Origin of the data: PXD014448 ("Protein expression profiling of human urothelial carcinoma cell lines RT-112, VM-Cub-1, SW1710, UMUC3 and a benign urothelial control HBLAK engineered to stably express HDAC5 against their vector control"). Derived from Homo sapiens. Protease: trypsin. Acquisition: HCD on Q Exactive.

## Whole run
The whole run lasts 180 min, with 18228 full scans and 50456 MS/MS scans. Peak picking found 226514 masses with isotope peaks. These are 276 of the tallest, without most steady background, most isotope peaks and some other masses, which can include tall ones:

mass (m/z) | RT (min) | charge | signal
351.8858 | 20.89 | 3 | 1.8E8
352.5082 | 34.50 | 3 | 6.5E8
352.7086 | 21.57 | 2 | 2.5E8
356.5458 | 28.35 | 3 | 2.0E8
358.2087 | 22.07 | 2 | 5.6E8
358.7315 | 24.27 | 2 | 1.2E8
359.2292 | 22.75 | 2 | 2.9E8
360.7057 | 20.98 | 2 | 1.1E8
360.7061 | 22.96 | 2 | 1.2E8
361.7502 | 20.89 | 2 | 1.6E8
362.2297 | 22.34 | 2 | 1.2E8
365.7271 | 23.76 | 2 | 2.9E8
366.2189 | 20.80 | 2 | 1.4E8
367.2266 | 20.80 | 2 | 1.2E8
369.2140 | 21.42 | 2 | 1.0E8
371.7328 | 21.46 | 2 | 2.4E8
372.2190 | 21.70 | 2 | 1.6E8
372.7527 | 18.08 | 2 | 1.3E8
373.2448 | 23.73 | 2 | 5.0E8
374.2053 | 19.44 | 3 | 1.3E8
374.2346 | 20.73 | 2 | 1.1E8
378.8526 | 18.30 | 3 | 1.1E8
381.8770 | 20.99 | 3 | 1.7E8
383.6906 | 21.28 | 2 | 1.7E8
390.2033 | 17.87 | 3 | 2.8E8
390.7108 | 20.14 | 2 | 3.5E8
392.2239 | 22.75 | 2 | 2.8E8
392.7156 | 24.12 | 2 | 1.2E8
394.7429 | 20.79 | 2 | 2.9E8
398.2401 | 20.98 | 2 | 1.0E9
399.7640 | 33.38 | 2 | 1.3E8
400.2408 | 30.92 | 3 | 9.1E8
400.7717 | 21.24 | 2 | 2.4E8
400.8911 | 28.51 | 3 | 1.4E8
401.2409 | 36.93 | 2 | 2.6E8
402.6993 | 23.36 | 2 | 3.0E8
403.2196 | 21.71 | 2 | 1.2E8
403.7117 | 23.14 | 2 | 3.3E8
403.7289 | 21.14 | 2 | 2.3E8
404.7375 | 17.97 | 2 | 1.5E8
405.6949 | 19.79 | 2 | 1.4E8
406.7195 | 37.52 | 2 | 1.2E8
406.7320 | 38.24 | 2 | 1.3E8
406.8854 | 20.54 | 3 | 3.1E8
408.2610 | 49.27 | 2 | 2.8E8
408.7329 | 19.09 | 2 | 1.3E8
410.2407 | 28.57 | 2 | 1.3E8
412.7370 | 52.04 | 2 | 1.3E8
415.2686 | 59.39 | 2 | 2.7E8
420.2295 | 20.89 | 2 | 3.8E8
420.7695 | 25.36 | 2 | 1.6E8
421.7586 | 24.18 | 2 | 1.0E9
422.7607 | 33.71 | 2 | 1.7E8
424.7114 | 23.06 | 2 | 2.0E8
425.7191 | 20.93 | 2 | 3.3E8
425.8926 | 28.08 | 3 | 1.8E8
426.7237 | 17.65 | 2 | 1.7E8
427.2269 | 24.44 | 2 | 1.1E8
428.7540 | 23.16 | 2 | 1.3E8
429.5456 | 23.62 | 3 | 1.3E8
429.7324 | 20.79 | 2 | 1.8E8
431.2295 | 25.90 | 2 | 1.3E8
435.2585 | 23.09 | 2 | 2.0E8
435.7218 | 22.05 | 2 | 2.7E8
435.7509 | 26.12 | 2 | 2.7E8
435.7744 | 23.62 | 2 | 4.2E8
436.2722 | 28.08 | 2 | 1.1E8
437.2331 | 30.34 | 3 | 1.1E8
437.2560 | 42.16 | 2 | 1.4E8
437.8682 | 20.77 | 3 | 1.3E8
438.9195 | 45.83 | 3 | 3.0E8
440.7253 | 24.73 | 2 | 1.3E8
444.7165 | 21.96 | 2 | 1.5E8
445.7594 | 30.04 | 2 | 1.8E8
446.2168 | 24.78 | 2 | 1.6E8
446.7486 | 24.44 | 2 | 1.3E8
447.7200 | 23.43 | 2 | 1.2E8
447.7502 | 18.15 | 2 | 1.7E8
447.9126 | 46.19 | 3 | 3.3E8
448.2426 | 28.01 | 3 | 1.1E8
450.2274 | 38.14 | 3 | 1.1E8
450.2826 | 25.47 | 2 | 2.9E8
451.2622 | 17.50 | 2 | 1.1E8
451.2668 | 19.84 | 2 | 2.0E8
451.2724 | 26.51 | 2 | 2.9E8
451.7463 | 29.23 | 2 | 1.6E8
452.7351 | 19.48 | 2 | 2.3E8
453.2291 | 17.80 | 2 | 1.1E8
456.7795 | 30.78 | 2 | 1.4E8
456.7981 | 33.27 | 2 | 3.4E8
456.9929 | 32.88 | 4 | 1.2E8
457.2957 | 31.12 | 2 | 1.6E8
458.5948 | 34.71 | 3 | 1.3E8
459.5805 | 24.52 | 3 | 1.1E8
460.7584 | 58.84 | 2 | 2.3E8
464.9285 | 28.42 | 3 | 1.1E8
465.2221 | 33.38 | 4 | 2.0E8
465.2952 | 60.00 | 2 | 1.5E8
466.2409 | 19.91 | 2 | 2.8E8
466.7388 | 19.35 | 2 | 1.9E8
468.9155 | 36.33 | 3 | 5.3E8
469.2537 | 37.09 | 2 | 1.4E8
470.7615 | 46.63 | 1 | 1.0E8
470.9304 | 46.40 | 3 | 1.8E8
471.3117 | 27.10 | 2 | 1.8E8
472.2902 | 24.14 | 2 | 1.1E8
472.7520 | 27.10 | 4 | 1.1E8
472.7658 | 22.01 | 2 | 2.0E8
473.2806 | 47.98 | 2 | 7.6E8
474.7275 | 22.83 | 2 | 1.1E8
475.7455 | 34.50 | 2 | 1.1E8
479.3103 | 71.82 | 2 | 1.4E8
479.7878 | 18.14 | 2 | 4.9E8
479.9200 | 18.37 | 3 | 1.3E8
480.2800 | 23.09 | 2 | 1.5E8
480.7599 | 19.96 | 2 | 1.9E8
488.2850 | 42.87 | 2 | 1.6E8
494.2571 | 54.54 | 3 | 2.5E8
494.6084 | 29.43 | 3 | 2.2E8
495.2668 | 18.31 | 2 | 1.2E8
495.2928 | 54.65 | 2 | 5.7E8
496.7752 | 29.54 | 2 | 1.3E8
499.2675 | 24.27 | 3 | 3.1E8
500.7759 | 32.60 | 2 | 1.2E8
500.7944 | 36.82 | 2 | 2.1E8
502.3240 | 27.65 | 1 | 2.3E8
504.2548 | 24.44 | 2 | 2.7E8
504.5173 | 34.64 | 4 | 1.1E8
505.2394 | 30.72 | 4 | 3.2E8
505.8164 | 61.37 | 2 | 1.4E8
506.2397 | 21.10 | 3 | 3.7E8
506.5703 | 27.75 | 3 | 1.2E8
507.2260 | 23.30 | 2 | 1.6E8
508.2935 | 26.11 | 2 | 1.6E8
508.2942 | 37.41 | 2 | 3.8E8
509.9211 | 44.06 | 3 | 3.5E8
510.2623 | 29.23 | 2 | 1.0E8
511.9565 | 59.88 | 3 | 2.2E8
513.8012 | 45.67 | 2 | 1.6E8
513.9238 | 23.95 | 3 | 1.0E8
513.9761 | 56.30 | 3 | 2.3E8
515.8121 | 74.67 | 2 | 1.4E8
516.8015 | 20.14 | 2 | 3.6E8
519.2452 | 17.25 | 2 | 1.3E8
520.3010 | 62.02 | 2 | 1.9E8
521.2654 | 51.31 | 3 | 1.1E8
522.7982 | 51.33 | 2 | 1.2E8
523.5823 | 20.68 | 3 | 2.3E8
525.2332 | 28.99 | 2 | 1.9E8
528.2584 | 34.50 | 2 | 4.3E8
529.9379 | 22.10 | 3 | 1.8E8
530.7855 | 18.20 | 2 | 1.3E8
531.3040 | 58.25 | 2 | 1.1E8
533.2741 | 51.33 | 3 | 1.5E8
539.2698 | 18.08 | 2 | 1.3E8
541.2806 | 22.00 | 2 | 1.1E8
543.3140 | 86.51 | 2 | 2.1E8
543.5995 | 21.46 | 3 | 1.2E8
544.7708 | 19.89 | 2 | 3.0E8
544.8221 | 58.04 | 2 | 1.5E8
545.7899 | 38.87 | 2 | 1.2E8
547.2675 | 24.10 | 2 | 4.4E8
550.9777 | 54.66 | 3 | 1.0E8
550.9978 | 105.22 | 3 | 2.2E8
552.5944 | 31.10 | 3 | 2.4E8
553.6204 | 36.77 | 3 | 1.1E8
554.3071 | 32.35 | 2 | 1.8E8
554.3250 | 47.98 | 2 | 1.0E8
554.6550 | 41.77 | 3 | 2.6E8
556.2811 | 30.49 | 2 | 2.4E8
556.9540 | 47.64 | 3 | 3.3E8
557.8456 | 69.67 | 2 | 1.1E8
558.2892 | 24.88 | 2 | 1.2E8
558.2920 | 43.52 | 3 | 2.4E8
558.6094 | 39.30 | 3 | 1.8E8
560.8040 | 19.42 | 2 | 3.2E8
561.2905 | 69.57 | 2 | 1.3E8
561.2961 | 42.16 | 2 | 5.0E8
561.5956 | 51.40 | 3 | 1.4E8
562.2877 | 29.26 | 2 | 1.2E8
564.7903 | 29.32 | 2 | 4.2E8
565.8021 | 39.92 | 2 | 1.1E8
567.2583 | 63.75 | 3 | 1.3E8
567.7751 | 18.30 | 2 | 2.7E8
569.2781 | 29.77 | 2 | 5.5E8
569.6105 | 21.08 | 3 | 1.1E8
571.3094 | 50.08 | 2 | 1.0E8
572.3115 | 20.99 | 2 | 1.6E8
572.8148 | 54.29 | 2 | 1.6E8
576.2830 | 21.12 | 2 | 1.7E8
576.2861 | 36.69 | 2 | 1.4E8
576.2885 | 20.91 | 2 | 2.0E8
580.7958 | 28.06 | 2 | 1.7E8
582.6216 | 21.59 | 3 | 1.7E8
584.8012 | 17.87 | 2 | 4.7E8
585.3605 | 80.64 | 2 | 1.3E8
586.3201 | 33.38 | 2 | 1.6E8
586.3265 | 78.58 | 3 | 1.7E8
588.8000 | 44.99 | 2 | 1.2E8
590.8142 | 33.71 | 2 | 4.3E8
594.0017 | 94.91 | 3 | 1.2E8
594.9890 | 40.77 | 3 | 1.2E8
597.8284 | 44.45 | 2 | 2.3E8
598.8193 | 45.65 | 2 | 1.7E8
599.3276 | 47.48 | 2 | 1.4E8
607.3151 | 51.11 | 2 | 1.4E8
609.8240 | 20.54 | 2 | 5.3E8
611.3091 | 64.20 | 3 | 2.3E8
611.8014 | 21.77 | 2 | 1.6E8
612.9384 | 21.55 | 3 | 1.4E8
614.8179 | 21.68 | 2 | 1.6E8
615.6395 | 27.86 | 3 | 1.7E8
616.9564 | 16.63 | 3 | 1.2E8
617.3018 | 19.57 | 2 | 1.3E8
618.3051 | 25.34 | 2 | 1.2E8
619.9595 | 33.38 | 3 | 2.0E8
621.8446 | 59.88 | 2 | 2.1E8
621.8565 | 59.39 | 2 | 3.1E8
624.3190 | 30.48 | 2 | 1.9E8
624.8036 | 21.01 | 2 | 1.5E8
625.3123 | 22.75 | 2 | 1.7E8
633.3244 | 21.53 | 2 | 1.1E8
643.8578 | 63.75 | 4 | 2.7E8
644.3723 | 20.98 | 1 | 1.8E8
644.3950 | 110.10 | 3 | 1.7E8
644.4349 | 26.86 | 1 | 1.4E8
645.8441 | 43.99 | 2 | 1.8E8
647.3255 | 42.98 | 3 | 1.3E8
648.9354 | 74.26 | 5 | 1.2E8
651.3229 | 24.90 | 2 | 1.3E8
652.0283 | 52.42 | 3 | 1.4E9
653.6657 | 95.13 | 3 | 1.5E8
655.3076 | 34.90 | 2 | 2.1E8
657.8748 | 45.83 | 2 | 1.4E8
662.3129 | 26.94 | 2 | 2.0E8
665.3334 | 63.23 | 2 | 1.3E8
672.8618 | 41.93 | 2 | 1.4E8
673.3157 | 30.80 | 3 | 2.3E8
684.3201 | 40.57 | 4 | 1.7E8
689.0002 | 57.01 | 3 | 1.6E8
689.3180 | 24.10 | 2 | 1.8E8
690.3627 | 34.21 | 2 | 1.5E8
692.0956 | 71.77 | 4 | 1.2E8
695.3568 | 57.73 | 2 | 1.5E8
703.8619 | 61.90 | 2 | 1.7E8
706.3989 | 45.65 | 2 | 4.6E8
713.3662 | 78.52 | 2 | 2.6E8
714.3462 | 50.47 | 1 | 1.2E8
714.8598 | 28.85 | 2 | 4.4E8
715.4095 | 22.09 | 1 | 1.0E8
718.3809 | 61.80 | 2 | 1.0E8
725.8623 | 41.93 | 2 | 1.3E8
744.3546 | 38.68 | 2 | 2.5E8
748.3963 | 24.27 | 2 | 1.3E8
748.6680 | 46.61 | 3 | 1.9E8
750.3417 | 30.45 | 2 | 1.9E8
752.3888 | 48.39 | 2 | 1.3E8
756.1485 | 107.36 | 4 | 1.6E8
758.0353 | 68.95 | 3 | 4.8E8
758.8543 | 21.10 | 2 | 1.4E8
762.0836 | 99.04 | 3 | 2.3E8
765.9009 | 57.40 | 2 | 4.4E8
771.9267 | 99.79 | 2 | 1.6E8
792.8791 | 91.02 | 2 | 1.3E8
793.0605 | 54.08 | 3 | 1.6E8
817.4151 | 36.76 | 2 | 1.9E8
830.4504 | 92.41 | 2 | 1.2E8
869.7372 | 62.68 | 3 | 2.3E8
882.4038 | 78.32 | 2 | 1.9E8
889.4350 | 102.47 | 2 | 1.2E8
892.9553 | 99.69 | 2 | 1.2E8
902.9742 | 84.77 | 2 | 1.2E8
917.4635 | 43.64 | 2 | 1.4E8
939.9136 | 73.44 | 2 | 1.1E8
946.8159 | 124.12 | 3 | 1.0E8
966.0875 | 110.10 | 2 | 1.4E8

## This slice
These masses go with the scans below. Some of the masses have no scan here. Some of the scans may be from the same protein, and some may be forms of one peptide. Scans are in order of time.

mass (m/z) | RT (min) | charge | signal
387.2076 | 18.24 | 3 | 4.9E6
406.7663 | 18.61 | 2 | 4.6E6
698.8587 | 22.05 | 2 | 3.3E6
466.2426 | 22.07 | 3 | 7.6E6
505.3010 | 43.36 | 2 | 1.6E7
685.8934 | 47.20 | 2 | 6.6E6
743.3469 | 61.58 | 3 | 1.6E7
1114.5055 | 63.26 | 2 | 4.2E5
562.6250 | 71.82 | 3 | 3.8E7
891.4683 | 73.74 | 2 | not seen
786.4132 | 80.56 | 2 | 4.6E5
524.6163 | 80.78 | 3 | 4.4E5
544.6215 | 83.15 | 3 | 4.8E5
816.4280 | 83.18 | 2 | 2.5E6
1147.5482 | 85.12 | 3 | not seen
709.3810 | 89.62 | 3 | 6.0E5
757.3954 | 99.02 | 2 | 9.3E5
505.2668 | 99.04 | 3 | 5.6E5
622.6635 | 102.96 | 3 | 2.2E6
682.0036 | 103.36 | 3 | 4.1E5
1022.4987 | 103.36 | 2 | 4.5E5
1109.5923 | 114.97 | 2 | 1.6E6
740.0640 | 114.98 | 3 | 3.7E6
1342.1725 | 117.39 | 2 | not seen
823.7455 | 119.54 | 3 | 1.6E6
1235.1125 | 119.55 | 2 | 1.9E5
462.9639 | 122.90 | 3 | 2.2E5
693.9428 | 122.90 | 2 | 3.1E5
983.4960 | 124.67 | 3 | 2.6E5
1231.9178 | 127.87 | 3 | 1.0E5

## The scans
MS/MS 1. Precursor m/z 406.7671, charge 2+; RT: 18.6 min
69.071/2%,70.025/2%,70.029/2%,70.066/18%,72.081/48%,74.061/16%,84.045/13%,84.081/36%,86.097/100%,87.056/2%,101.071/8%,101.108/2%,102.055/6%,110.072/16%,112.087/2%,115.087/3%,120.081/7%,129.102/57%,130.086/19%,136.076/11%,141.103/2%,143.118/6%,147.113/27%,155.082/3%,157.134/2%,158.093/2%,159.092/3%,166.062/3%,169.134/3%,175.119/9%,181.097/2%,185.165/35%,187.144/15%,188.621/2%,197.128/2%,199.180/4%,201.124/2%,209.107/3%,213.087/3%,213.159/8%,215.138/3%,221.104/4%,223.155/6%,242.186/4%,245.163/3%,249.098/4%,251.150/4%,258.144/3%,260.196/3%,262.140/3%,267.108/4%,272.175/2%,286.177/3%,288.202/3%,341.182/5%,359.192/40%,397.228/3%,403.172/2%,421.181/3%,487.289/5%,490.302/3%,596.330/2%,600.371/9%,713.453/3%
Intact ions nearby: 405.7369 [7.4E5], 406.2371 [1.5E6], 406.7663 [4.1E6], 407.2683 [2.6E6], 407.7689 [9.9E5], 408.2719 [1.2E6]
Ion assignments:
ion	m/z
y1	147.113
y2	262.140
y3	359.192
y4	487.289
y5	600.371
y6	713.453
b2	213.159
y1-H2O	129.102
y1-NH3	130.086
y3-H2O	341.182
a2	185.165
internal PD	213.087
internal LK	242.186
imm. P	70.066
imm. V	72.081
imm. K-NH3	84.081
imm. L/I	86.097
imm. K	101.108
Best match: VILKPDK
Assignment confidence: near certain, 99%
Also possible: none close
Source protein: Pre-mRNA-processing-splicing factor 8 (PRPF8, Q6P2Q9)

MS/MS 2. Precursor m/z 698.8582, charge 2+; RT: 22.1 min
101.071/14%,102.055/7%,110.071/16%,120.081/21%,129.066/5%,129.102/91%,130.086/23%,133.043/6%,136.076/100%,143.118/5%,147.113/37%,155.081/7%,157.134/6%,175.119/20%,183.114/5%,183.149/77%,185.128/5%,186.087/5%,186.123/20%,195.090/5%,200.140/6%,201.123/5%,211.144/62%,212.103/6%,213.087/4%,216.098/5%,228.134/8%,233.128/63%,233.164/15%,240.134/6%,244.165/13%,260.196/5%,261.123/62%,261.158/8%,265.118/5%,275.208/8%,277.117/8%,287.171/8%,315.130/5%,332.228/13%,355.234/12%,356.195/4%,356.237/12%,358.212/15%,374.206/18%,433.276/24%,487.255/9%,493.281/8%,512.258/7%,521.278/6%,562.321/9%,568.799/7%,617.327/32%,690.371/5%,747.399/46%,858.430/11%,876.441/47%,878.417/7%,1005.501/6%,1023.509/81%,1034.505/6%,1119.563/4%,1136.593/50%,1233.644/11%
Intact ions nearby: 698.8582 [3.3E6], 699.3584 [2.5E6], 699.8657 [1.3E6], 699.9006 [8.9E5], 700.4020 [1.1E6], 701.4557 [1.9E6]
Ion assignments:
ion	m/z
y1	147.113
y2	275.208
y3	332.228
y4	433.276
y5	562.321
y6	690.371
y7	747.399
y8	876.441
y9	1023.509
y9 2+	512.258
y10	1136.593
y10 2+	568.799
y11	1233.644
y11 2+	617.327
b2	261.123
b3	374.206
b4	521.278
y1-H2O	129.102
y1-NH3	130.086
y8-H2O	858.430
y9-H2O	1005.501
y10-NH3	1119.563
b3-H2O	356.195
a2	233.128
a4	493.281
internal PL-CO	183.149
internal GQ	186.087
internal GK	186.123
internal PL	211.144
internal LF-CO	233.164
internal LF	261.158
internal FE	277.117
internal TGK	287.171
internal EGQ	315.130
internal PLF	358.212
internal PLFE	487.255
imm. Q	101.071
imm. E	102.055
imm. F	120.081
imm. Y	136.076
Best match: YPLFEGQETGKK
Assignment confidence: near certain, 99%
Also possible: none close
Source protein: Glycine--tRNA ligase (GARS1, P41250)

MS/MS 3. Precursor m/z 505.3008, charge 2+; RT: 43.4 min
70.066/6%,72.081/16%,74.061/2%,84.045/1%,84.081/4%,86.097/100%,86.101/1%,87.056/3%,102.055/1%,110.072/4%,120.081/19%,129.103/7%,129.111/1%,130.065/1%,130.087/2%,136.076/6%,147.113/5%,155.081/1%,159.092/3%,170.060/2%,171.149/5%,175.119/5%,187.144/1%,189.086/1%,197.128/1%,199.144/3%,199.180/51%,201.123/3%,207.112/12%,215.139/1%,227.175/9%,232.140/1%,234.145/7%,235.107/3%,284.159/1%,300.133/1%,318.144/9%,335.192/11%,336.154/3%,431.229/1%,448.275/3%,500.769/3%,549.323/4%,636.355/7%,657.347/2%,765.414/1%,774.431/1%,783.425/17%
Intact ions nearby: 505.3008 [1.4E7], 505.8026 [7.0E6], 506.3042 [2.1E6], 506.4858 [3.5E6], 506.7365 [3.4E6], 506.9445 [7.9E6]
Ion assignments:
ion	m/z
y1	147.113
y2	234.145
y3	335.192
y4	448.275
y5	549.323
y6	636.355
y7	783.425
b2	227.175
y1-H2O	129.103
y1-NH3	130.087
y7-H2O	765.414
a2	199.180
internal TI-CO	187.144
internal ST	189.086
internal TI-H2O	197.128
internal FS-CO	207.112
internal TI	215.139
internal FS	235.107
internal FST-H2O	318.144
internal FST	336.154
imm. T	74.061
imm. K-NH3	84.081
imm. L/I	86.097
imm. F	120.081
Best match: LIFSTITSK
Assignment confidence: near certain, 99%
Also possible: none close
Source protein: 26S proteasome regulatory subunit 6B (PSMC4, P43686)

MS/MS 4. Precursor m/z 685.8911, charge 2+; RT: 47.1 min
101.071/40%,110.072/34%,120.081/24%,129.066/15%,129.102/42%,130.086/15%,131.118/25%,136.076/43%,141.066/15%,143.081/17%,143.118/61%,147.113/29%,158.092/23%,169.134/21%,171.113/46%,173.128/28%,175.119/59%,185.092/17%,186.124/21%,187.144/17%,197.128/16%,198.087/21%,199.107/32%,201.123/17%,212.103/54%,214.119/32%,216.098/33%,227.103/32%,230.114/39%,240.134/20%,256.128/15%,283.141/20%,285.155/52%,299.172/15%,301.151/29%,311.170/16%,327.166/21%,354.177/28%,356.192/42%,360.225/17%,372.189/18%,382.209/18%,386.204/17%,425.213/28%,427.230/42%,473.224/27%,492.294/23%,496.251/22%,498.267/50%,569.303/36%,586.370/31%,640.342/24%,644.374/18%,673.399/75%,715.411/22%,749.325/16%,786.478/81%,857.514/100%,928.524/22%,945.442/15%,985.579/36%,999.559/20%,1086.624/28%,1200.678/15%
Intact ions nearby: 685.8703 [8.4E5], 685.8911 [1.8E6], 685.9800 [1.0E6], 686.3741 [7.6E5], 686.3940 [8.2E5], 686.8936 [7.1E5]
Ion assignments:
ion	m/z
y1	175.119
y6	586.370
y7	673.399
y8	786.478
y9	857.514
y10	985.579
y11	1086.624
y12	1200.678
b2	171.113
b3	285.155
b4	386.204
y1-NH3	158.092
b5-H2O	496.251
a2	143.118
internal SGA-H2O	198.087
internal SGA	216.098
internal TQA-H2O	283.141
internal GAGI	299.172
internal TQA	301.151
imm. Q	101.071
Best match: AVNTQALSGAGILR
Assignment confidence: near certain, 99%
Also possible: none close
Source protein: Sorting nexin-2 (SNX2, O60749)

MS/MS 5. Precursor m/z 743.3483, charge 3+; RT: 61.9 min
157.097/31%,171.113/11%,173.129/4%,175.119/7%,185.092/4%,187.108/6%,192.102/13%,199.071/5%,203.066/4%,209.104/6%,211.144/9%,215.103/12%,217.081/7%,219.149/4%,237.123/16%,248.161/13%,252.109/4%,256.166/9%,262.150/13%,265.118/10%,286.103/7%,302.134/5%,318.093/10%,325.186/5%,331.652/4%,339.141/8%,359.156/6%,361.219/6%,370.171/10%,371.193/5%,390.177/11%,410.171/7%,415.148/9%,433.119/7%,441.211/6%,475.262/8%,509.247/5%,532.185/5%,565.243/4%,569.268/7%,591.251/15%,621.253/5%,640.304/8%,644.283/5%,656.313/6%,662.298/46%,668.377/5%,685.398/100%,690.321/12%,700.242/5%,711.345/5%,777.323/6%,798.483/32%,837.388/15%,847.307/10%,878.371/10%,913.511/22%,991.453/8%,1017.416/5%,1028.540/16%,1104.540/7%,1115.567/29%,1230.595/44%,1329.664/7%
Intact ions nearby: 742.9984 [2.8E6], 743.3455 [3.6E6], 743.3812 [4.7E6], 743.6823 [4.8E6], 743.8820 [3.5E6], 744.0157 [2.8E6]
Ion assignments:
ion	m/z
y3	390.177
y5	591.251
y6	690.321
y7	837.388
b2	265.118
a2	237.123
Best match: YTPSGQAGAAASESLFVSNHAY
Assignment confidence: toss-up, 60%
Also possible: none close
Source protein: Fructose-bisphosphate aldolase A (ALDOA, P04075), if the peptide is right

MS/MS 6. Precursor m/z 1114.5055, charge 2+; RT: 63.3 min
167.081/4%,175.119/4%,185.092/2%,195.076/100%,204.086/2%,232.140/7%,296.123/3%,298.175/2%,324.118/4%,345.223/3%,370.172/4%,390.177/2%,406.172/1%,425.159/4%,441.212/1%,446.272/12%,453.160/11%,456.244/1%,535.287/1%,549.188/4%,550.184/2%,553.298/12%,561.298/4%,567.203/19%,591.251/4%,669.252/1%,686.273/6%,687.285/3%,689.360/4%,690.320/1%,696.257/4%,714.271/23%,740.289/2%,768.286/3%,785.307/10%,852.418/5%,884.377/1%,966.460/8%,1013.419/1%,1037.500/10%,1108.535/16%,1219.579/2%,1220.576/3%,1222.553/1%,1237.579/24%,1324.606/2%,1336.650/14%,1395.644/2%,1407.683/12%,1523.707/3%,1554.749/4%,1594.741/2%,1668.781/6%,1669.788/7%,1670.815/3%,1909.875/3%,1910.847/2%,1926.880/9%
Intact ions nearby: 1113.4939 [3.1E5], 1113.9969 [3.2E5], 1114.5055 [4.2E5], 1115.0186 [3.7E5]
Ion assignments:
ion	m/z
y3	390.177
y5	591.251
y6	690.320
y9	1037.500
y12	1324.606
y13	1395.644
y15	1523.707
y16	1594.741
Best match: YTPSGQAGAAASESLFVSNHAY
Assignment confidence: very likely, 90%
Also possible: none close
Source protein: Fructose-bisphosphate aldolase A (ALDOA, P04075)

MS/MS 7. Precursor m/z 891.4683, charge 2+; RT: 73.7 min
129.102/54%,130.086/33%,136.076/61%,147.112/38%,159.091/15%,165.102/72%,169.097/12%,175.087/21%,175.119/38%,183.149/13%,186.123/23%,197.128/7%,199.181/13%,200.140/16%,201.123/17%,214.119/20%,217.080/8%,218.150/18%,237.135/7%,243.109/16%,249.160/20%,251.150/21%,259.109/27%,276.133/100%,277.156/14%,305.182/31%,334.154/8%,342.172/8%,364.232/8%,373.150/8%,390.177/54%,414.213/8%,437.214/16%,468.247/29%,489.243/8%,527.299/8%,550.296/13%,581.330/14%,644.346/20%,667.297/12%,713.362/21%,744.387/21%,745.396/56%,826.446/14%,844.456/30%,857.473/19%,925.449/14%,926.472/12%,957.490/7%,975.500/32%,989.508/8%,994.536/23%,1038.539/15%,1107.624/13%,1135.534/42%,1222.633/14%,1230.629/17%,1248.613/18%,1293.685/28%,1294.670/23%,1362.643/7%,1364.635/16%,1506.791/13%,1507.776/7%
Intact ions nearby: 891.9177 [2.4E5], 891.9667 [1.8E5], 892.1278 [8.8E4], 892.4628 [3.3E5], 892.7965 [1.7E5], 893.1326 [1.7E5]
Ion assignments:
ion	m/z
y1	147.112
y2	218.150
y3	305.182
y4	468.247
y5	581.330
y6	744.387
y7	857.473
y8	994.536
y9	1107.624
y10	1222.633
y11	1293.685
y13	1506.791
b2	276.133
b3	390.177
b4	489.243
b8	925.449
b9	1038.539
y1-H2O	129.102
y1-NH3	130.086
y2-H2O	200.140
y2-NH3	201.123
y13-NH3 2+	745.396
b2-NH3	259.109
b3-NH3	373.150
internal NV-CO	186.123
internal NV	214.119
internal QN	243.109
internal LY-CO	249.160
internal LH	251.150
internal LY	277.156
internal LHL	364.232
internal HLY	414.213
internal ADLH	437.214
internal LHLY	527.299
imm. Y	136.076
Best match: FQNVADLHLYLYSAK
Assignment confidence: near certain, 99%
Also possible: none close
Source protein: Glycine--tRNA ligase (GARS1, P41250)

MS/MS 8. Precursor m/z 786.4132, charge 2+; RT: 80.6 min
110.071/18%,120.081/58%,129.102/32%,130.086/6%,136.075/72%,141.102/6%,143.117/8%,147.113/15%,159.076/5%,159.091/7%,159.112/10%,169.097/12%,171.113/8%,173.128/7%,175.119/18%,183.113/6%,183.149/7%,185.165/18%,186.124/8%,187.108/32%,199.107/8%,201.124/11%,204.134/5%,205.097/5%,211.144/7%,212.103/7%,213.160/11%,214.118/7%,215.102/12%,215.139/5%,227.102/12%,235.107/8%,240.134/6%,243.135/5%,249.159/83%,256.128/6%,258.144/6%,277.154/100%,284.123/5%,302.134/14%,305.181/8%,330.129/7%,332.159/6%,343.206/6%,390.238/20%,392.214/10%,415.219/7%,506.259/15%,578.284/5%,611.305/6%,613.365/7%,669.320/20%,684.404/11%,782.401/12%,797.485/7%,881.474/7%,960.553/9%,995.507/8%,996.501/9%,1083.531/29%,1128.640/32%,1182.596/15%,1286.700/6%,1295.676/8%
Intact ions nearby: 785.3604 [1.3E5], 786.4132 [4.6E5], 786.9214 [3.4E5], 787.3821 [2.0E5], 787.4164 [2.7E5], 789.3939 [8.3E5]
Ion assignments:
ion	m/z
y1	147.113
y3	305.181
y4	392.214
y5	506.259
y6	669.320
y7	782.401
y8	881.474
y9	996.501
y10	1083.531
y11	1182.596
y12	1295.676
b2	277.154
b3	390.238
y1-H2O	129.102
y1-NH3	130.086
y2-NH3	201.124
a2	249.159
internal SA	159.076
internal VS-CO	159.112
internal VS-H2O	169.097
internal LV-CO	185.165
internal VS	187.108
internal LV	213.160
internal DV	215.102
internal VSD-H2O	284.123
internal VSD	302.134
internal LVSD	415.219
imm. Y	136.075
Best match: LYLVSDVLYNSSAK
Assignment confidence: very likely, 90%
Also possible: none close
Source protein: U2 snRNP-associated SURP motif-containing protein (U2SURP, O15042)

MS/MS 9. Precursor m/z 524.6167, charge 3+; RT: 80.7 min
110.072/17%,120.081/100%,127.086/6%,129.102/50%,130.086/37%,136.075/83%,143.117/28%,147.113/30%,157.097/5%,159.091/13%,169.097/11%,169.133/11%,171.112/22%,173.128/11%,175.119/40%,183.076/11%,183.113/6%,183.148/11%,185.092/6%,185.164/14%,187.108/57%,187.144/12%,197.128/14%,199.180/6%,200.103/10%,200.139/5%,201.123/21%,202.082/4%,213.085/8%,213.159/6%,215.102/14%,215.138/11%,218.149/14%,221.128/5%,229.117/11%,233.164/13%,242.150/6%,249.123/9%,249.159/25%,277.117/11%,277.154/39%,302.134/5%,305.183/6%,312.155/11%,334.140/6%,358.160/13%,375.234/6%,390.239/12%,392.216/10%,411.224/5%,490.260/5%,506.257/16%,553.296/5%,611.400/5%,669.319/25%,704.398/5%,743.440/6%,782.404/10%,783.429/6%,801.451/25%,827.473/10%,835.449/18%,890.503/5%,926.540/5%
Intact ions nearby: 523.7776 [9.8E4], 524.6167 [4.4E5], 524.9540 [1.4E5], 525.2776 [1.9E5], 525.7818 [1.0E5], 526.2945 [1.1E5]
Same neutral mass as scan 8, in a different charge state and at about the same time. Recurring here: scan 8's b2, b3, y1, y3, y4, y5, y6 and y7.
Ion assignments:
ion	m/z
y1	147.113
y2	218.149
y3	305.183
y4	392.216
y5	506.257
y6	669.319
y7	782.404
b2	277.154
b3	390.239
y1-H2O	129.102
y1-NH3	130.086
y2-H2O	200.139
y2-NH3	201.123
a2	249.159
internal VSD	302.134
imm. Y	136.075
Best match: LYLVSDVLYNSSAK
Assignment confidence: near certain, 99%
Also possible: none close
Source protein: U2 snRNP-associated SURP motif-containing protein (U2SURP, O15042)

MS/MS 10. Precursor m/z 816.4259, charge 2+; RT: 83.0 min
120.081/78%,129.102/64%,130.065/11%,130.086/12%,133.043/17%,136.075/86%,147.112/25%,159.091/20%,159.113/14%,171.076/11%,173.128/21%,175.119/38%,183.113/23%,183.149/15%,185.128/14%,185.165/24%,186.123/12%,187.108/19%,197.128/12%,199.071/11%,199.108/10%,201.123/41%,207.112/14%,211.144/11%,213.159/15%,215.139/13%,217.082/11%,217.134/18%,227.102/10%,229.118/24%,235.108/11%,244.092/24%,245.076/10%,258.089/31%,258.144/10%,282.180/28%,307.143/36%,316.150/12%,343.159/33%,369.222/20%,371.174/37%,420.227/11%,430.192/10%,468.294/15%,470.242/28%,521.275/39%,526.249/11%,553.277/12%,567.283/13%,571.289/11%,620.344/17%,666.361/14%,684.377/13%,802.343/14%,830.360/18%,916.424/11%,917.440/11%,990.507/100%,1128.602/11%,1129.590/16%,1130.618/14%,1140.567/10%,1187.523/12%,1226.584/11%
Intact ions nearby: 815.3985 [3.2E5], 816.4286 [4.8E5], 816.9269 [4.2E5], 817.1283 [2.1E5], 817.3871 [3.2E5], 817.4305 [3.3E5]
Ion assignments:
ion	m/z
y1	147.112
y2	307.143
y3	420.227
y4	521.275
y5	620.344
y8	990.507
b2	201.123
y1-H2O	129.102
y1-NH3	130.086
b2-H2O	183.113
b3-H2O	282.180
b5-NH3	526.249
a2	173.128
internal SVE	316.150
internal VEN	343.159
internal PC[Carbamidomethyl]I	371.174
internal SVEN	430.192
internal VPC[Carbamidomethyl]I	470.242
internal PC[Carbamidomethyl]IVT	571.289
internal PC[Carbamidomethyl]IVTL	684.377
imm. C(cam)	133.043
Best match: LSVENVPC[Carbamidomethyl]IVTLC[Carbamidomethyl]K
Assignment confidence: near certain, 99%
Also possible: none close
Source protein: Exosome complex component RRP42 (EXOSC7, Q15024)

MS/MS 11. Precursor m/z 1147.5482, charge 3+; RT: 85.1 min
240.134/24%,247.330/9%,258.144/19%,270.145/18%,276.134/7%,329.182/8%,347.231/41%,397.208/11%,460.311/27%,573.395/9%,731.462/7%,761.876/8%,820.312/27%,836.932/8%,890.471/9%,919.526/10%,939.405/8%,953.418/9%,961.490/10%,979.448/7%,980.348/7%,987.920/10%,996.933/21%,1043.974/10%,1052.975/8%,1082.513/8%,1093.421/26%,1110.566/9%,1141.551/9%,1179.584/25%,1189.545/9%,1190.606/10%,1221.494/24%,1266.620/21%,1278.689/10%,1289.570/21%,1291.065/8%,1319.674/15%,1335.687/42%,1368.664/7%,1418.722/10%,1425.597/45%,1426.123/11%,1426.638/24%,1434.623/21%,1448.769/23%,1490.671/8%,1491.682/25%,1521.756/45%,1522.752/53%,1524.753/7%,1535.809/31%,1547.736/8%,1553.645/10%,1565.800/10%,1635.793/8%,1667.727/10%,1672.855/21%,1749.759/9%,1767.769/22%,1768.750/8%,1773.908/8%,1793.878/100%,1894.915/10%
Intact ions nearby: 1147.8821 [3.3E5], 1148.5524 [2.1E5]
Ion assignments:
ion	m/z
y3	347.231
y4	460.311
y5	573.395
y7	731.462
y9	919.526
y14	1278.689
y15	1335.687
y16	1448.769
y17	1535.809
y18	1672.855
y18 2+	836.932
y19	1773.908
y29 2+	1491.682
b2	258.144
b3	329.182
b7	820.312
b8	980.348
b9	1093.421
b10	1221.494
b12	1425.597
b13	1553.645
b15	1767.769
b18 2+	1052.975
b25 2+	1289.570
b29 2+	1490.671
y30-NH3 2+	1547.736
b2-H2O	240.134
b15-H2O	1749.759
b17-NH3 2+	987.920
b18-H2O 2+	1043.974
parent-NH3 3+	1141.551
internal FQ	276.134
Best match: KEAESC[Carbamidomethyl]DC[Carbamidomethyl]LQGFQLTHSLGGGTGSGMGTLLISK via the M+1 peak
Assignment confidence: very likely, 85%
Also possible: none close
Source protein: Tubulin beta chain (TUBB, P07437) (or a close relative)

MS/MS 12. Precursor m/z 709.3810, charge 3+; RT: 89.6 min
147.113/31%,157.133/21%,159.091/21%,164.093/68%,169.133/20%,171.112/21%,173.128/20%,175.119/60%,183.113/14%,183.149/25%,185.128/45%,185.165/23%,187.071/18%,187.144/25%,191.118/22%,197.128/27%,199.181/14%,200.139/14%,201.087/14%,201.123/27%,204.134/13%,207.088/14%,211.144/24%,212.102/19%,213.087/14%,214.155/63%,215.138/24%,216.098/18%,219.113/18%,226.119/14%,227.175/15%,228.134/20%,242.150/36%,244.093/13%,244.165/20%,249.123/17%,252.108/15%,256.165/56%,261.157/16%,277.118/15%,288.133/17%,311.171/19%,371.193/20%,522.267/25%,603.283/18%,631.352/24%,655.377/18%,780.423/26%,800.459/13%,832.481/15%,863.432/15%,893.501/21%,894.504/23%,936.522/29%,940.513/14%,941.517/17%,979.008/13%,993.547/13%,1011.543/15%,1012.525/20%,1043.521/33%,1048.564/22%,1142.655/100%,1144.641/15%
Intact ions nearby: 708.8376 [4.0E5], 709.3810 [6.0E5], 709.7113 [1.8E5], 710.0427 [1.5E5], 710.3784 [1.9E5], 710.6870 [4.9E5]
Ion assignments:
ion	m/z
y1	175.119
y8	832.481
y11	1142.655
b1	171.112
b2	242.150
b3	371.193
b5	631.352
a2	214.155
internal PNV	311.171
Best match: [Carbamidomethyl]-LAEFLSEHPNVTLTISAAR
Assignment confidence: toss-up, 40%
Also possible: none close
Source protein: DNA dC->dU-editing enzyme APOBEC-3B (APOBEC3B, Q9UH17), if the peptide is right

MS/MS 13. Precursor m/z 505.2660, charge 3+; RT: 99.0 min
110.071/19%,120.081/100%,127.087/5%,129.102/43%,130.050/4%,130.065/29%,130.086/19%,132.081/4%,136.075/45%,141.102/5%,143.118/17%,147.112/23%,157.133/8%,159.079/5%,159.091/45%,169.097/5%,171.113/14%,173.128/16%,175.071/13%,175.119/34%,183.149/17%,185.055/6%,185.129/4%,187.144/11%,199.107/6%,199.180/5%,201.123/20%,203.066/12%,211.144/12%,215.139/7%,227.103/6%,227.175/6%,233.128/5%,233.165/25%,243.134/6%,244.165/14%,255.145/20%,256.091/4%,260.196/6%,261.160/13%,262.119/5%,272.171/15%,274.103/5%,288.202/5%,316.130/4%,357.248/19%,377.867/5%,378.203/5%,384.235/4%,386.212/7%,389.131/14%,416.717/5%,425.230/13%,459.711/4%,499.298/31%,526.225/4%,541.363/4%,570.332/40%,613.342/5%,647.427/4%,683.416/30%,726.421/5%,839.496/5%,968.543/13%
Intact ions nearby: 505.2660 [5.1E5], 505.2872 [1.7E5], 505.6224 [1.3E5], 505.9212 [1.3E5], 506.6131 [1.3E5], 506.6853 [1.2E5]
Ion assignments:
ion	m/z
y1	175.119
y2	272.171
y3	386.212
y4	499.298
y5	570.332
y6	683.416
b2	203.066
b3	274.103
b4	389.131
y2-NH3	255.145
b2-H2O	185.055
b3-H2O	256.091
a2	175.071
Best match: DSADIESILALNPR
Assignment confidence: near certain, 99%
Also possible: none close
Source protein: Dihydropyrimidine dehydrogenase [NADP(+)] (DPYD, Q12882)

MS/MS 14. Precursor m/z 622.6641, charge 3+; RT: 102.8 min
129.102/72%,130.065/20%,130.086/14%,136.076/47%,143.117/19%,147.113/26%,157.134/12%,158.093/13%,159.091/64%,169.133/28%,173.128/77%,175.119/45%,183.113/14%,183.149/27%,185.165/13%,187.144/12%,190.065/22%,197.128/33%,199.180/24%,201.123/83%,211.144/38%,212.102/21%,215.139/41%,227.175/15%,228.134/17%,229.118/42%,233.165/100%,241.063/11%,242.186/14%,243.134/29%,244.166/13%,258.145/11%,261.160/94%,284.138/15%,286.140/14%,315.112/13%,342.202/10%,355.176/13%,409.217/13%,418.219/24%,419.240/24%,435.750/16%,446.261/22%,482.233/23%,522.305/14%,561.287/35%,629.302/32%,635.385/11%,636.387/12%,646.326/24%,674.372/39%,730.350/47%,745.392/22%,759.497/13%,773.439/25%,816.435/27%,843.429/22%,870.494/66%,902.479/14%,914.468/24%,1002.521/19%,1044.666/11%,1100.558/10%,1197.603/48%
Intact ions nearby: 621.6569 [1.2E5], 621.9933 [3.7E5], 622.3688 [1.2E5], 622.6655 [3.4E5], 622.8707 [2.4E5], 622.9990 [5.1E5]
Ion assignments:
ion	m/z
y1	175.119
y4	482.233
y5	629.302
y6	730.350
y7	843.429
y8	914.468
y9	1100.558
y10	1197.603
b2	315.112
y1-NH3	158.093
y14-NH3 2+	816.435
a1	190.065
internal PWA	355.176
imm. Y	136.076
imm. W	159.091
Best match: [Carbamidomethyl]-C[Carbamidomethyl]PLLKPWALTFSYGR
Assignment confidence: likely, 75%
Also possible: none close
Source protein: Fructose-bisphosphate aldolase A (ALDOA, P04075), if the peptide is right

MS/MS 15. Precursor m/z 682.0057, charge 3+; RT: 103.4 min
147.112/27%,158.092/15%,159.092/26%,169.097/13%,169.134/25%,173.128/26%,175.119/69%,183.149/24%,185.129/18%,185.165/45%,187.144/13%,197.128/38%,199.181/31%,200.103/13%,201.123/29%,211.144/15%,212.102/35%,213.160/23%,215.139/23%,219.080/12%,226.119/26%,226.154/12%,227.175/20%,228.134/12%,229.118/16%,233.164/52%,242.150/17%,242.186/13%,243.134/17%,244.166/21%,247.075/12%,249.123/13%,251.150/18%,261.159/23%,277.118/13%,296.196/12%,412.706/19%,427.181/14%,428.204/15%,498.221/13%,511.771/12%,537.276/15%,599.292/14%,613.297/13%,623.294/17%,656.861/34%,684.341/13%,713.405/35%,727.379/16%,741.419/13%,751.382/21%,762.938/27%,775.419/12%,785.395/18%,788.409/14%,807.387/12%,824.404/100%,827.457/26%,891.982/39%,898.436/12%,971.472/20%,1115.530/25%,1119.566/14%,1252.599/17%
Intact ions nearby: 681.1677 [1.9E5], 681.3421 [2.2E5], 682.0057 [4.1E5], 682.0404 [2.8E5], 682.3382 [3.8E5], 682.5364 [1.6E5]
Ion assignments:
ion	m/z
y1	175.119
y4	599.292
y6	824.404
y6 2+	412.706
y7	971.472
b2	242.150
b5	613.297
y1-NH3	158.092
Best match: LQQENLAEFFPQNYFR
Assignment confidence: very likely, 90%
Also possible: none close
Source protein: Telomere length regulation protein TEL2 homolog (TELO2, Q9Y4R8)

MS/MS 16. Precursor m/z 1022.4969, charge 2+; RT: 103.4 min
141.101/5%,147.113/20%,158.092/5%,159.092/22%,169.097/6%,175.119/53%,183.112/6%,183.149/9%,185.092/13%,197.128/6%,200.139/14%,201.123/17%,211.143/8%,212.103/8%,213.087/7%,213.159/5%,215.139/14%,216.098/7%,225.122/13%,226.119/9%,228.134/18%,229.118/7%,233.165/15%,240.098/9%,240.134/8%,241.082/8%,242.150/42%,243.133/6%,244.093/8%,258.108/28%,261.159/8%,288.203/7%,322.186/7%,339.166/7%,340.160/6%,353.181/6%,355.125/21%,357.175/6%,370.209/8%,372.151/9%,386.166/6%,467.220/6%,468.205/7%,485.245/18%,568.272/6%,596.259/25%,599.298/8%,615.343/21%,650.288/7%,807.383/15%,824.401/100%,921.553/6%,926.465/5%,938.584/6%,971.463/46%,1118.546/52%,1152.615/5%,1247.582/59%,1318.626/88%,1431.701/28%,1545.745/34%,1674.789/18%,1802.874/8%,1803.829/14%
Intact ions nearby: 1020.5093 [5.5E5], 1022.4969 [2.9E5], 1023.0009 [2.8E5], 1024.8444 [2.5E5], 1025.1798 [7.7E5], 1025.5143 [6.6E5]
The same neutral mass as scan 15, at another charge and at about the same time. Recurring here: that scan's b2, y1, y4, y6 and y7.
Ion assignments:
ion	m/z
y1	175.119
y2	322.186
y3	485.245
y4	599.298
y6	824.401
y7	971.463
y8	1118.546
y9	1247.582
y10	1318.626
y11	1431.701
y12	1545.745
y13	1674.789
y14	1802.874
b2	242.150
b3	370.209
b8	926.465
y1-NH3	158.092
y6-NH3	807.383
b2-NH3	225.122
b3-NH3	353.181
b5-NH3	596.259
internal NL-CO	200.139
internal EN-CO	216.098
internal PQ	226.119
internal NL	228.134
internal QE-H2O	240.098
internal EN	244.093
internal QE	258.108
internal ENL-H2O	339.166
internal PQN	340.160
internal ENL	357.175
internal QEN	372.151
internal QQE	386.166
Best match: LQQENLAEFFPQNYFR
Assignment confidence: near certain, 99%
Also possible: none close
Source protein: Telomere length regulation protein TEL2 homolog (TELO2, Q9Y4R8)

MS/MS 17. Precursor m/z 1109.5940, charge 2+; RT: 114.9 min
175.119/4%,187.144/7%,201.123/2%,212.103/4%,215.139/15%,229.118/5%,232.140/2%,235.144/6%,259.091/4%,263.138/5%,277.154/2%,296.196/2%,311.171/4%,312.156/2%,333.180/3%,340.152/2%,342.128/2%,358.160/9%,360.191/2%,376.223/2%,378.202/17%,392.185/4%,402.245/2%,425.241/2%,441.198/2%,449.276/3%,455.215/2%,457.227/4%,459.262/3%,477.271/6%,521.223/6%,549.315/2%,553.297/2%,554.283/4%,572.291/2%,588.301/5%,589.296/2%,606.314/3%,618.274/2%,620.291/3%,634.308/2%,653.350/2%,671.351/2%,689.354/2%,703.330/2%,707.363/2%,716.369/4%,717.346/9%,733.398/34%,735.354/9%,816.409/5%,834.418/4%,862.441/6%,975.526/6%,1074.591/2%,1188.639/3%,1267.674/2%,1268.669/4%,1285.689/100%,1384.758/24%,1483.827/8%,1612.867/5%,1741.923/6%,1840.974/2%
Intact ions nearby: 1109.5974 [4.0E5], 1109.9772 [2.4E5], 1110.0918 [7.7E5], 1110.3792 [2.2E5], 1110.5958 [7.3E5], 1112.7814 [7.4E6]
Ion assignments:
ion	m/z
y1	175.119
y2	232.140
y4	402.245
y5	549.315
y7	733.398
y8	862.441
y9	975.526
y10	1074.591
y11	1188.639
y12	1285.689
y13	1384.758
y14	1483.827
y15	1612.867
y16	1741.923
y17	1840.974
b2	215.139
b3	378.202
b4	477.271
b5	606.314
b6	735.354
b7	834.418
y7-NH3	716.369
y12-H2O	1267.674
y12-NH3	1268.669
b3-H2O	360.191
b4-H2O	459.262
b5-H2O	588.301
b6-H2O	717.346
b7-H2O	816.409
a2	187.144
a4	449.276
a6	707.363
internal VE-CO	201.123
internal PN	212.103
internal VE	229.118
internal YV-CO	235.144
internal EE	259.091
internal YV	263.138
internal LY	277.154
internal VVP	296.196
internal VPN	311.171
internal VEE-H2O	340.152
internal VEE	358.160
internal LYV	376.223
internal EVVP	425.241
internal VEEV	457.227
internal YVEE	521.223
internal PNVIE	553.297
Best match: TLYVEEVVPNVIEPSFGLGR
Assignment confidence: near certain, 99%
Also possible: none close
Source protein: Glycine--tRNA ligase (GARS1, P41250)

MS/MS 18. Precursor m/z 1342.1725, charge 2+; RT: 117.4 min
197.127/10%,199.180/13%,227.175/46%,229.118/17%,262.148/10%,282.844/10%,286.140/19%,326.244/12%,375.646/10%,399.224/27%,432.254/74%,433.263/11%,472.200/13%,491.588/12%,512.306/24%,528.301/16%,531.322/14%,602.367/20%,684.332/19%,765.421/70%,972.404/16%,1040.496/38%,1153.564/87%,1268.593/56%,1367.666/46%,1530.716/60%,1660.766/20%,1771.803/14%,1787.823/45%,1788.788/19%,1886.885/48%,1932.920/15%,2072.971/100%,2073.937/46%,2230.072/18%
Ion assignments:
ion	m/z
y2	262.148
y4	432.254
y5	531.322
y6	602.367
y7	765.421
y9	1040.496
y10	1153.564
y11	1268.593
y12	1367.666
y12 2+	684.332
y13	1530.716
y15	1787.823
y16	1886.885
y18	2072.971
b2	227.175
b3	326.244
b5	512.306
a2	199.180
internal VE	229.118
internal VEG	286.140
internal LVEG	399.224
Best match: ILVEGVGEVQEYVDIC[Carbamidomethyl]DYAVGLSR
Assignment confidence: near certain, 99%
Also possible: none close
Source protein: Alpha-aminoadipic semialdehyde dehydrogenase (ALDH7A1, P49419)

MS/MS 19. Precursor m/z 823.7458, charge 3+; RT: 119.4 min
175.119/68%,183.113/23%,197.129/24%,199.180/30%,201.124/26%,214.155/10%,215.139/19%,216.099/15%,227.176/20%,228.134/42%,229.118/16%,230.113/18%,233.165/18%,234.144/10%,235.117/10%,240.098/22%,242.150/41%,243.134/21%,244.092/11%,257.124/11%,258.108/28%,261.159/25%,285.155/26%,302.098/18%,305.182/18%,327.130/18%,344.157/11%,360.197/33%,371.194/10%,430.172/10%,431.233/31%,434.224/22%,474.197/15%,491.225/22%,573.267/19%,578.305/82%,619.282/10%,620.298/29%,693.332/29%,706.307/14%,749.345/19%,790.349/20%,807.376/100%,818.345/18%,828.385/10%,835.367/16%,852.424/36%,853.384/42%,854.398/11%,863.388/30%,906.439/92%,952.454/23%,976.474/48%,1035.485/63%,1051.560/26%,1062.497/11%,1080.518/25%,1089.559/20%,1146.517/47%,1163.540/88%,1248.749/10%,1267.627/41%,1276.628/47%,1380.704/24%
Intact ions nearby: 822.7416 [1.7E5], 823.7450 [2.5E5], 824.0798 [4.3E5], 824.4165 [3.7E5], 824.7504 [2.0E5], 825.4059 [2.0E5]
Ion assignments:
ion	m/z
y1	175.119
y3	360.197
y4	431.233
y5	578.305
y6	693.332
y7	807.376
y8	906.439
y9	1035.485
y10	1163.540
y11	1276.628
b4	491.225
b5	619.282
b6	706.307
b7	853.384
b8	952.454
b9	1080.518
y7-NH3	790.349
y10-NH3	1146.517
y10-H2O 2+	573.267
b4-NH3	474.197
b7-H2O	835.367
b9-H2O	1062.497
internal IL-CO	199.180
internal EV-CO	201.124
internal QI-CO	214.155
internal SQ	216.099
internal IL	227.176
internal VQ	228.134
internal EV	229.118
internal QE-CO	230.113
internal QE-H2O	240.098
internal QI	242.150
internal QQ	257.124
internal QE	258.108
internal SQQ	344.157
internal LQE	371.194
Best match: FSQQQSFVQILQEVNDFAGQR
Assignment confidence: near certain, 99%
Also possible: none close
Source protein: Cdc42-interacting protein 4 (TRIP10, Q15642)
Likely co-fragmented peptide: STQVPHFLLEDLLLNEWEASK (3+), giving y2 234.144, y3 305.182, y4 434.224, y6 749.345, y7 863.388, y8 976.474, y9 1089.559, b11 1267.627

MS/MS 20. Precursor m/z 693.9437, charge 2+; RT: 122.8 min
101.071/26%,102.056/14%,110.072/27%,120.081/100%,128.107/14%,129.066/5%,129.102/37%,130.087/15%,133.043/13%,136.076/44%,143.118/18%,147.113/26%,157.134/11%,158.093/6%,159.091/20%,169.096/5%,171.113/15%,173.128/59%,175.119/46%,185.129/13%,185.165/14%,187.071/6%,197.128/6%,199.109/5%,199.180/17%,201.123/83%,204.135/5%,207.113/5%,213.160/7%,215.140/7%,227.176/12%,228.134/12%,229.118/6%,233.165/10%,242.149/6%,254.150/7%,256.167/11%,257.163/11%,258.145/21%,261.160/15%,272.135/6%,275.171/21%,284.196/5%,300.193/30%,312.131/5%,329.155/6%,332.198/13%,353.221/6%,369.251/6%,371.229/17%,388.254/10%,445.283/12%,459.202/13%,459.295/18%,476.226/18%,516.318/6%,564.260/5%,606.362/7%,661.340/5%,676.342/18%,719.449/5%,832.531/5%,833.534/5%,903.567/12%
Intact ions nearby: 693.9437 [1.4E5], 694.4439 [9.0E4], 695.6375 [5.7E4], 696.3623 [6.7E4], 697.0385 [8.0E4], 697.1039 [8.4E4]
Ion assignments:
ion	m/z
y1	147.113
y2	275.171
y3	388.254
y4	459.295
y5	606.362
y6	719.449
y7	832.531
y8	903.567
b2	201.123
b3	300.193
b4	371.229
y1-H2O	129.102
y1-NH3	130.087
y2-H2O	257.163
y2-NH3	258.145
b4-H2O	353.221
a2	173.128
internal VA-CO	143.118
internal AL-CO	157.134
internal VA	171.113
internal AL	185.129
internal LV-CO	185.165
internal LI-CO	199.180
internal LV	213.160
internal LI	227.176
internal IF-CO	233.165
internal IQ	242.149
internal ALA	256.167
internal IF	261.160
internal LVA	284.196
internal IFA	332.198
internal ALAL	369.251
internal ALIF	445.283
imm. Q	101.071
imm. F	120.081
y7 iso1	833.534
Best match: SLVALALIFAIQK
Assignment confidence: near certain, 99%
Also possible: none close
Source protein: Structural maintenance of chromosomes protein 3 (SMC3, Q9UQE7)

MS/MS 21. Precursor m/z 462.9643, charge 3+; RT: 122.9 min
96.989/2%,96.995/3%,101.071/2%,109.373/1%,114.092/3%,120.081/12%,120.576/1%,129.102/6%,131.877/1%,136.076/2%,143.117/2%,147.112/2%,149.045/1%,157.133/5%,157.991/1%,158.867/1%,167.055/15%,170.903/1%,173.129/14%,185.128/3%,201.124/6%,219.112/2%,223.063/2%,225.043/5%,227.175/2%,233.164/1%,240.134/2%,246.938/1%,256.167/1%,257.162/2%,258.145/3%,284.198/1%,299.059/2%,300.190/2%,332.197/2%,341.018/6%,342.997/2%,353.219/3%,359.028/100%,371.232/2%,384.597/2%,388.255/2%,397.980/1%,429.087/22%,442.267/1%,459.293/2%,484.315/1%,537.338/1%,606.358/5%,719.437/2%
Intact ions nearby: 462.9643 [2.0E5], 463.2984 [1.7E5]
Same neutral mass as scan 20, in a different charge state and at about the same time. Shared peaks include that scan's b2, b3, b4, y1, y3, y4, y5 and y6.
Ion assignments:
ion	m/z
y1	147.112
y3	388.255
y4	459.293
y5	606.358
y6	719.437
b2	201.124
b3	300.190
b4	371.232
b5	484.315
y1-H2O	129.102
y2-H2O	257.162
y2-NH3	258.145
y4-NH3	442.267
b4-H2O	353.219
b6-H2O	537.338
a2	173.129
internal ALA	256.167
internal LVA	284.198
internal IFA	332.197
imm. Q	101.071
imm. F	120.081
Best match: SLVALALIFAIQK
Assignment confidence: near certain, 99%
Also possible: none close
Source protein: Structural maintenance of chromosomes protein 3 (SMC3, Q9UQE7)

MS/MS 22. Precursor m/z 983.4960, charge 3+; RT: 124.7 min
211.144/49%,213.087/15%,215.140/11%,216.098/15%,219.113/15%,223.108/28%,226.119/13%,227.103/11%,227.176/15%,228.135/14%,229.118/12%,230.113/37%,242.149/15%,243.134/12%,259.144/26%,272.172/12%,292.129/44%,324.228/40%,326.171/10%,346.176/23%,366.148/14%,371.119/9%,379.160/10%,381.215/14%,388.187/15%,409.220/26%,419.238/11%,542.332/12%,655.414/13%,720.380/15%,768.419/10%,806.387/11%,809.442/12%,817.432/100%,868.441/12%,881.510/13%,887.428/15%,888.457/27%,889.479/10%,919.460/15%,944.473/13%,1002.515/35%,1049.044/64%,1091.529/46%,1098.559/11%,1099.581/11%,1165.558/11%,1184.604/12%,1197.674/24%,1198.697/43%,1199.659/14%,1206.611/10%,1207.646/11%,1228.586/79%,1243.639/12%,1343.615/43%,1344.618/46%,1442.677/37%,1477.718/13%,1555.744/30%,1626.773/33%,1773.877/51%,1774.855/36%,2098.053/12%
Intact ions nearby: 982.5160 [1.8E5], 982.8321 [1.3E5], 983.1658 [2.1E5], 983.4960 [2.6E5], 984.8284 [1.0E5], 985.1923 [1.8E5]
Ion assignments:
ion	m/z
y3	409.220
y6	806.387
y7	919.460
y9	1091.529
y10	1228.586
y11	1343.615
y12	1442.677
y13	1555.744
y14	1626.773
y15	1773.877
y15 2+	887.428
y18 2+	1049.044
y19 2+	1098.559
y21 2+	1184.604
b3-H2O	346.176
internal PLI	324.228
internal SYQ	379.160
internal PLIFA	542.332
internal PLIFAL	655.414
y11 iso1	1344.618
Best match: LSYQSGDVPLIFALVDHGDISFYSFR via the M+2 peak
Assignment confidence: near certain, 98%
Also possible: none close
Source protein: tRNA-splicing endonuclease subunit Sen54 (TSEN54, Q7Z6J9)

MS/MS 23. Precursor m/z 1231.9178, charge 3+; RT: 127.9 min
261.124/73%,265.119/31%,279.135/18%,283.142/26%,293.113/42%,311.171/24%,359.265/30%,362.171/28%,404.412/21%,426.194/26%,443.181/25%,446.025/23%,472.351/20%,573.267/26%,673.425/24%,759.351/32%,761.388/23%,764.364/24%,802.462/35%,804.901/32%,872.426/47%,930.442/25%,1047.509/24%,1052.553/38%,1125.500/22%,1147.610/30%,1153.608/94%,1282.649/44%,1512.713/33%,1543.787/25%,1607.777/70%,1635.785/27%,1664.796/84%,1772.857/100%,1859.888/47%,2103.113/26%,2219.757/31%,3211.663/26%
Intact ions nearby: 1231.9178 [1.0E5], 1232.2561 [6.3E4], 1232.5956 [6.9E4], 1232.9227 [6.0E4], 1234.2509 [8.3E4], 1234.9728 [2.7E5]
Ion assignments:
ion	m/z
y3	359.265
y4	472.351
y6	673.425
y7	802.462
y9	1052.553
y10	1153.608
y11	1282.649
y13	1512.713
y15	1772.857
y16	1859.888
y16 2+	930.442
b3-H2O	311.171
b5-NH3	573.267
b6-NH3	759.351
b7-NH3	872.426
internal PY	261.124
internal TY	265.119
internal YE	293.113
internal PYT	362.171
Best match: QSLFNWLWYETTTYSPYTEETSYENSLLVK via the M+1 peak
Assignment confidence: likely, 75%
Also possible: QSLFN[Deamidated]WLWYETTTYSPYTEETSYENSLLVK [long shot, 15%]
The extra dalton could be deamidation or an isotope peak.
Source protein: Origin recognition complex subunit 2 (ORC2, Q13416)

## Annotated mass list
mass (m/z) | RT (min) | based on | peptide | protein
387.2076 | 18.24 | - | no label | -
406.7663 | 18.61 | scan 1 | VILKPDK | PRPF8
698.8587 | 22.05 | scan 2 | YPLFEGQETGKK | GARS1
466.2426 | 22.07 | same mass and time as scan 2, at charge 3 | YPLFEGQETGKK | GARS1
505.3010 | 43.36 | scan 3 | LIFSTITSK | PSMC4
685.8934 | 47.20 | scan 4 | AVNTQALSGAGILR | SNX2
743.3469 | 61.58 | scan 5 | YTPSGQAGAAASESLFVSNHAY (uncertain) | ALDOA, if the peptide is right
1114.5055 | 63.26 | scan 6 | YTPSGQAGAAASESLFVSNHAY | ALDOA
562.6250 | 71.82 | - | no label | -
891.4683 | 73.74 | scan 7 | FQNVADLHLYLYSAK | GARS1
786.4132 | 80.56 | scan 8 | LYLVSDVLYNSSAK | U2SURP
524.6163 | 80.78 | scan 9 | LYLVSDVLYNSSAK | U2SURP
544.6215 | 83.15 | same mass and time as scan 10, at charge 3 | LSVENVPC[Carbamidomethyl]IVTLC[Carbamidomethyl]K | EXOSC7
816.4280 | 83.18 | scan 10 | LSVENVPC[Carbamidomethyl]IVTLC[Carbamidomethyl]K | EXOSC7
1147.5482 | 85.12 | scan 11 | KEAESC[Carbamidomethyl]DC[Carbamidomethyl]LQGFQLTHSLGGGTGSGMGTLLISK via the M+1 peak | TUBB (or a close relative)
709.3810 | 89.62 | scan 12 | [Carbamidomethyl]-LAEFLSEHPNVTLTISAAR (only a guess) | APOBEC3B, if the peptide is right
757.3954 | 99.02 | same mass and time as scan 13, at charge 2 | DSADIESILALNPR | DPYD
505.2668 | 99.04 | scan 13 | DSADIESILALNPR | DPYD
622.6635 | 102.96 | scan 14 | [Carbamidomethyl]-C[Carbamidomethyl]PLLKPWALTFSYGR (uncertain) | ALDOA, if the peptide is right
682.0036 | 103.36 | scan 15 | LQQENLAEFFPQNYFR | TELO2
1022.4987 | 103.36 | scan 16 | LQQENLAEFFPQNYFR | TELO2
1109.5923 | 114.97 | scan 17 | TLYVEEVVPNVIEPSFGLGR | GARS1
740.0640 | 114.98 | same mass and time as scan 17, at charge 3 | TLYVEEVVPNVIEPSFGLGR | GARS1
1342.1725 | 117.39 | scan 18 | ILVEGVGEVQEYVDIC[Carbamidomethyl]DYAVGLSR | ALDH7A1
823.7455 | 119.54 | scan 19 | FSQQQSFVQILQEVNDFAGQR | TRIP10
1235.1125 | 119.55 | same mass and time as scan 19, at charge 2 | FSQQQSFVQILQEVNDFAGQR | TRIP10
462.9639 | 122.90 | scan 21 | SLVALALIFAIQK | SMC3
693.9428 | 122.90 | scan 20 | SLVALALIFAIQK | SMC3
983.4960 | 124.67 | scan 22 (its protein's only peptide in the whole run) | LSYQSGDVPLIFALVDHGDISFYSFR via the M+2 peak | TSEN54 (rests on one peptide)
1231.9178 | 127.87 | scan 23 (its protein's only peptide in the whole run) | QSLFNWLWYETTTYSPYTEETSYENSLLVK via the M+1 peak (uncertain) | ORC2 (rests on one peptide)

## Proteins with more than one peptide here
- Scans 2, 7 and 17: 3 peptides of Glycine--tRNA ligase (GARS1, P41250). These scans cover residues 365-379, 564-583 and 723-734 of its 739 residues.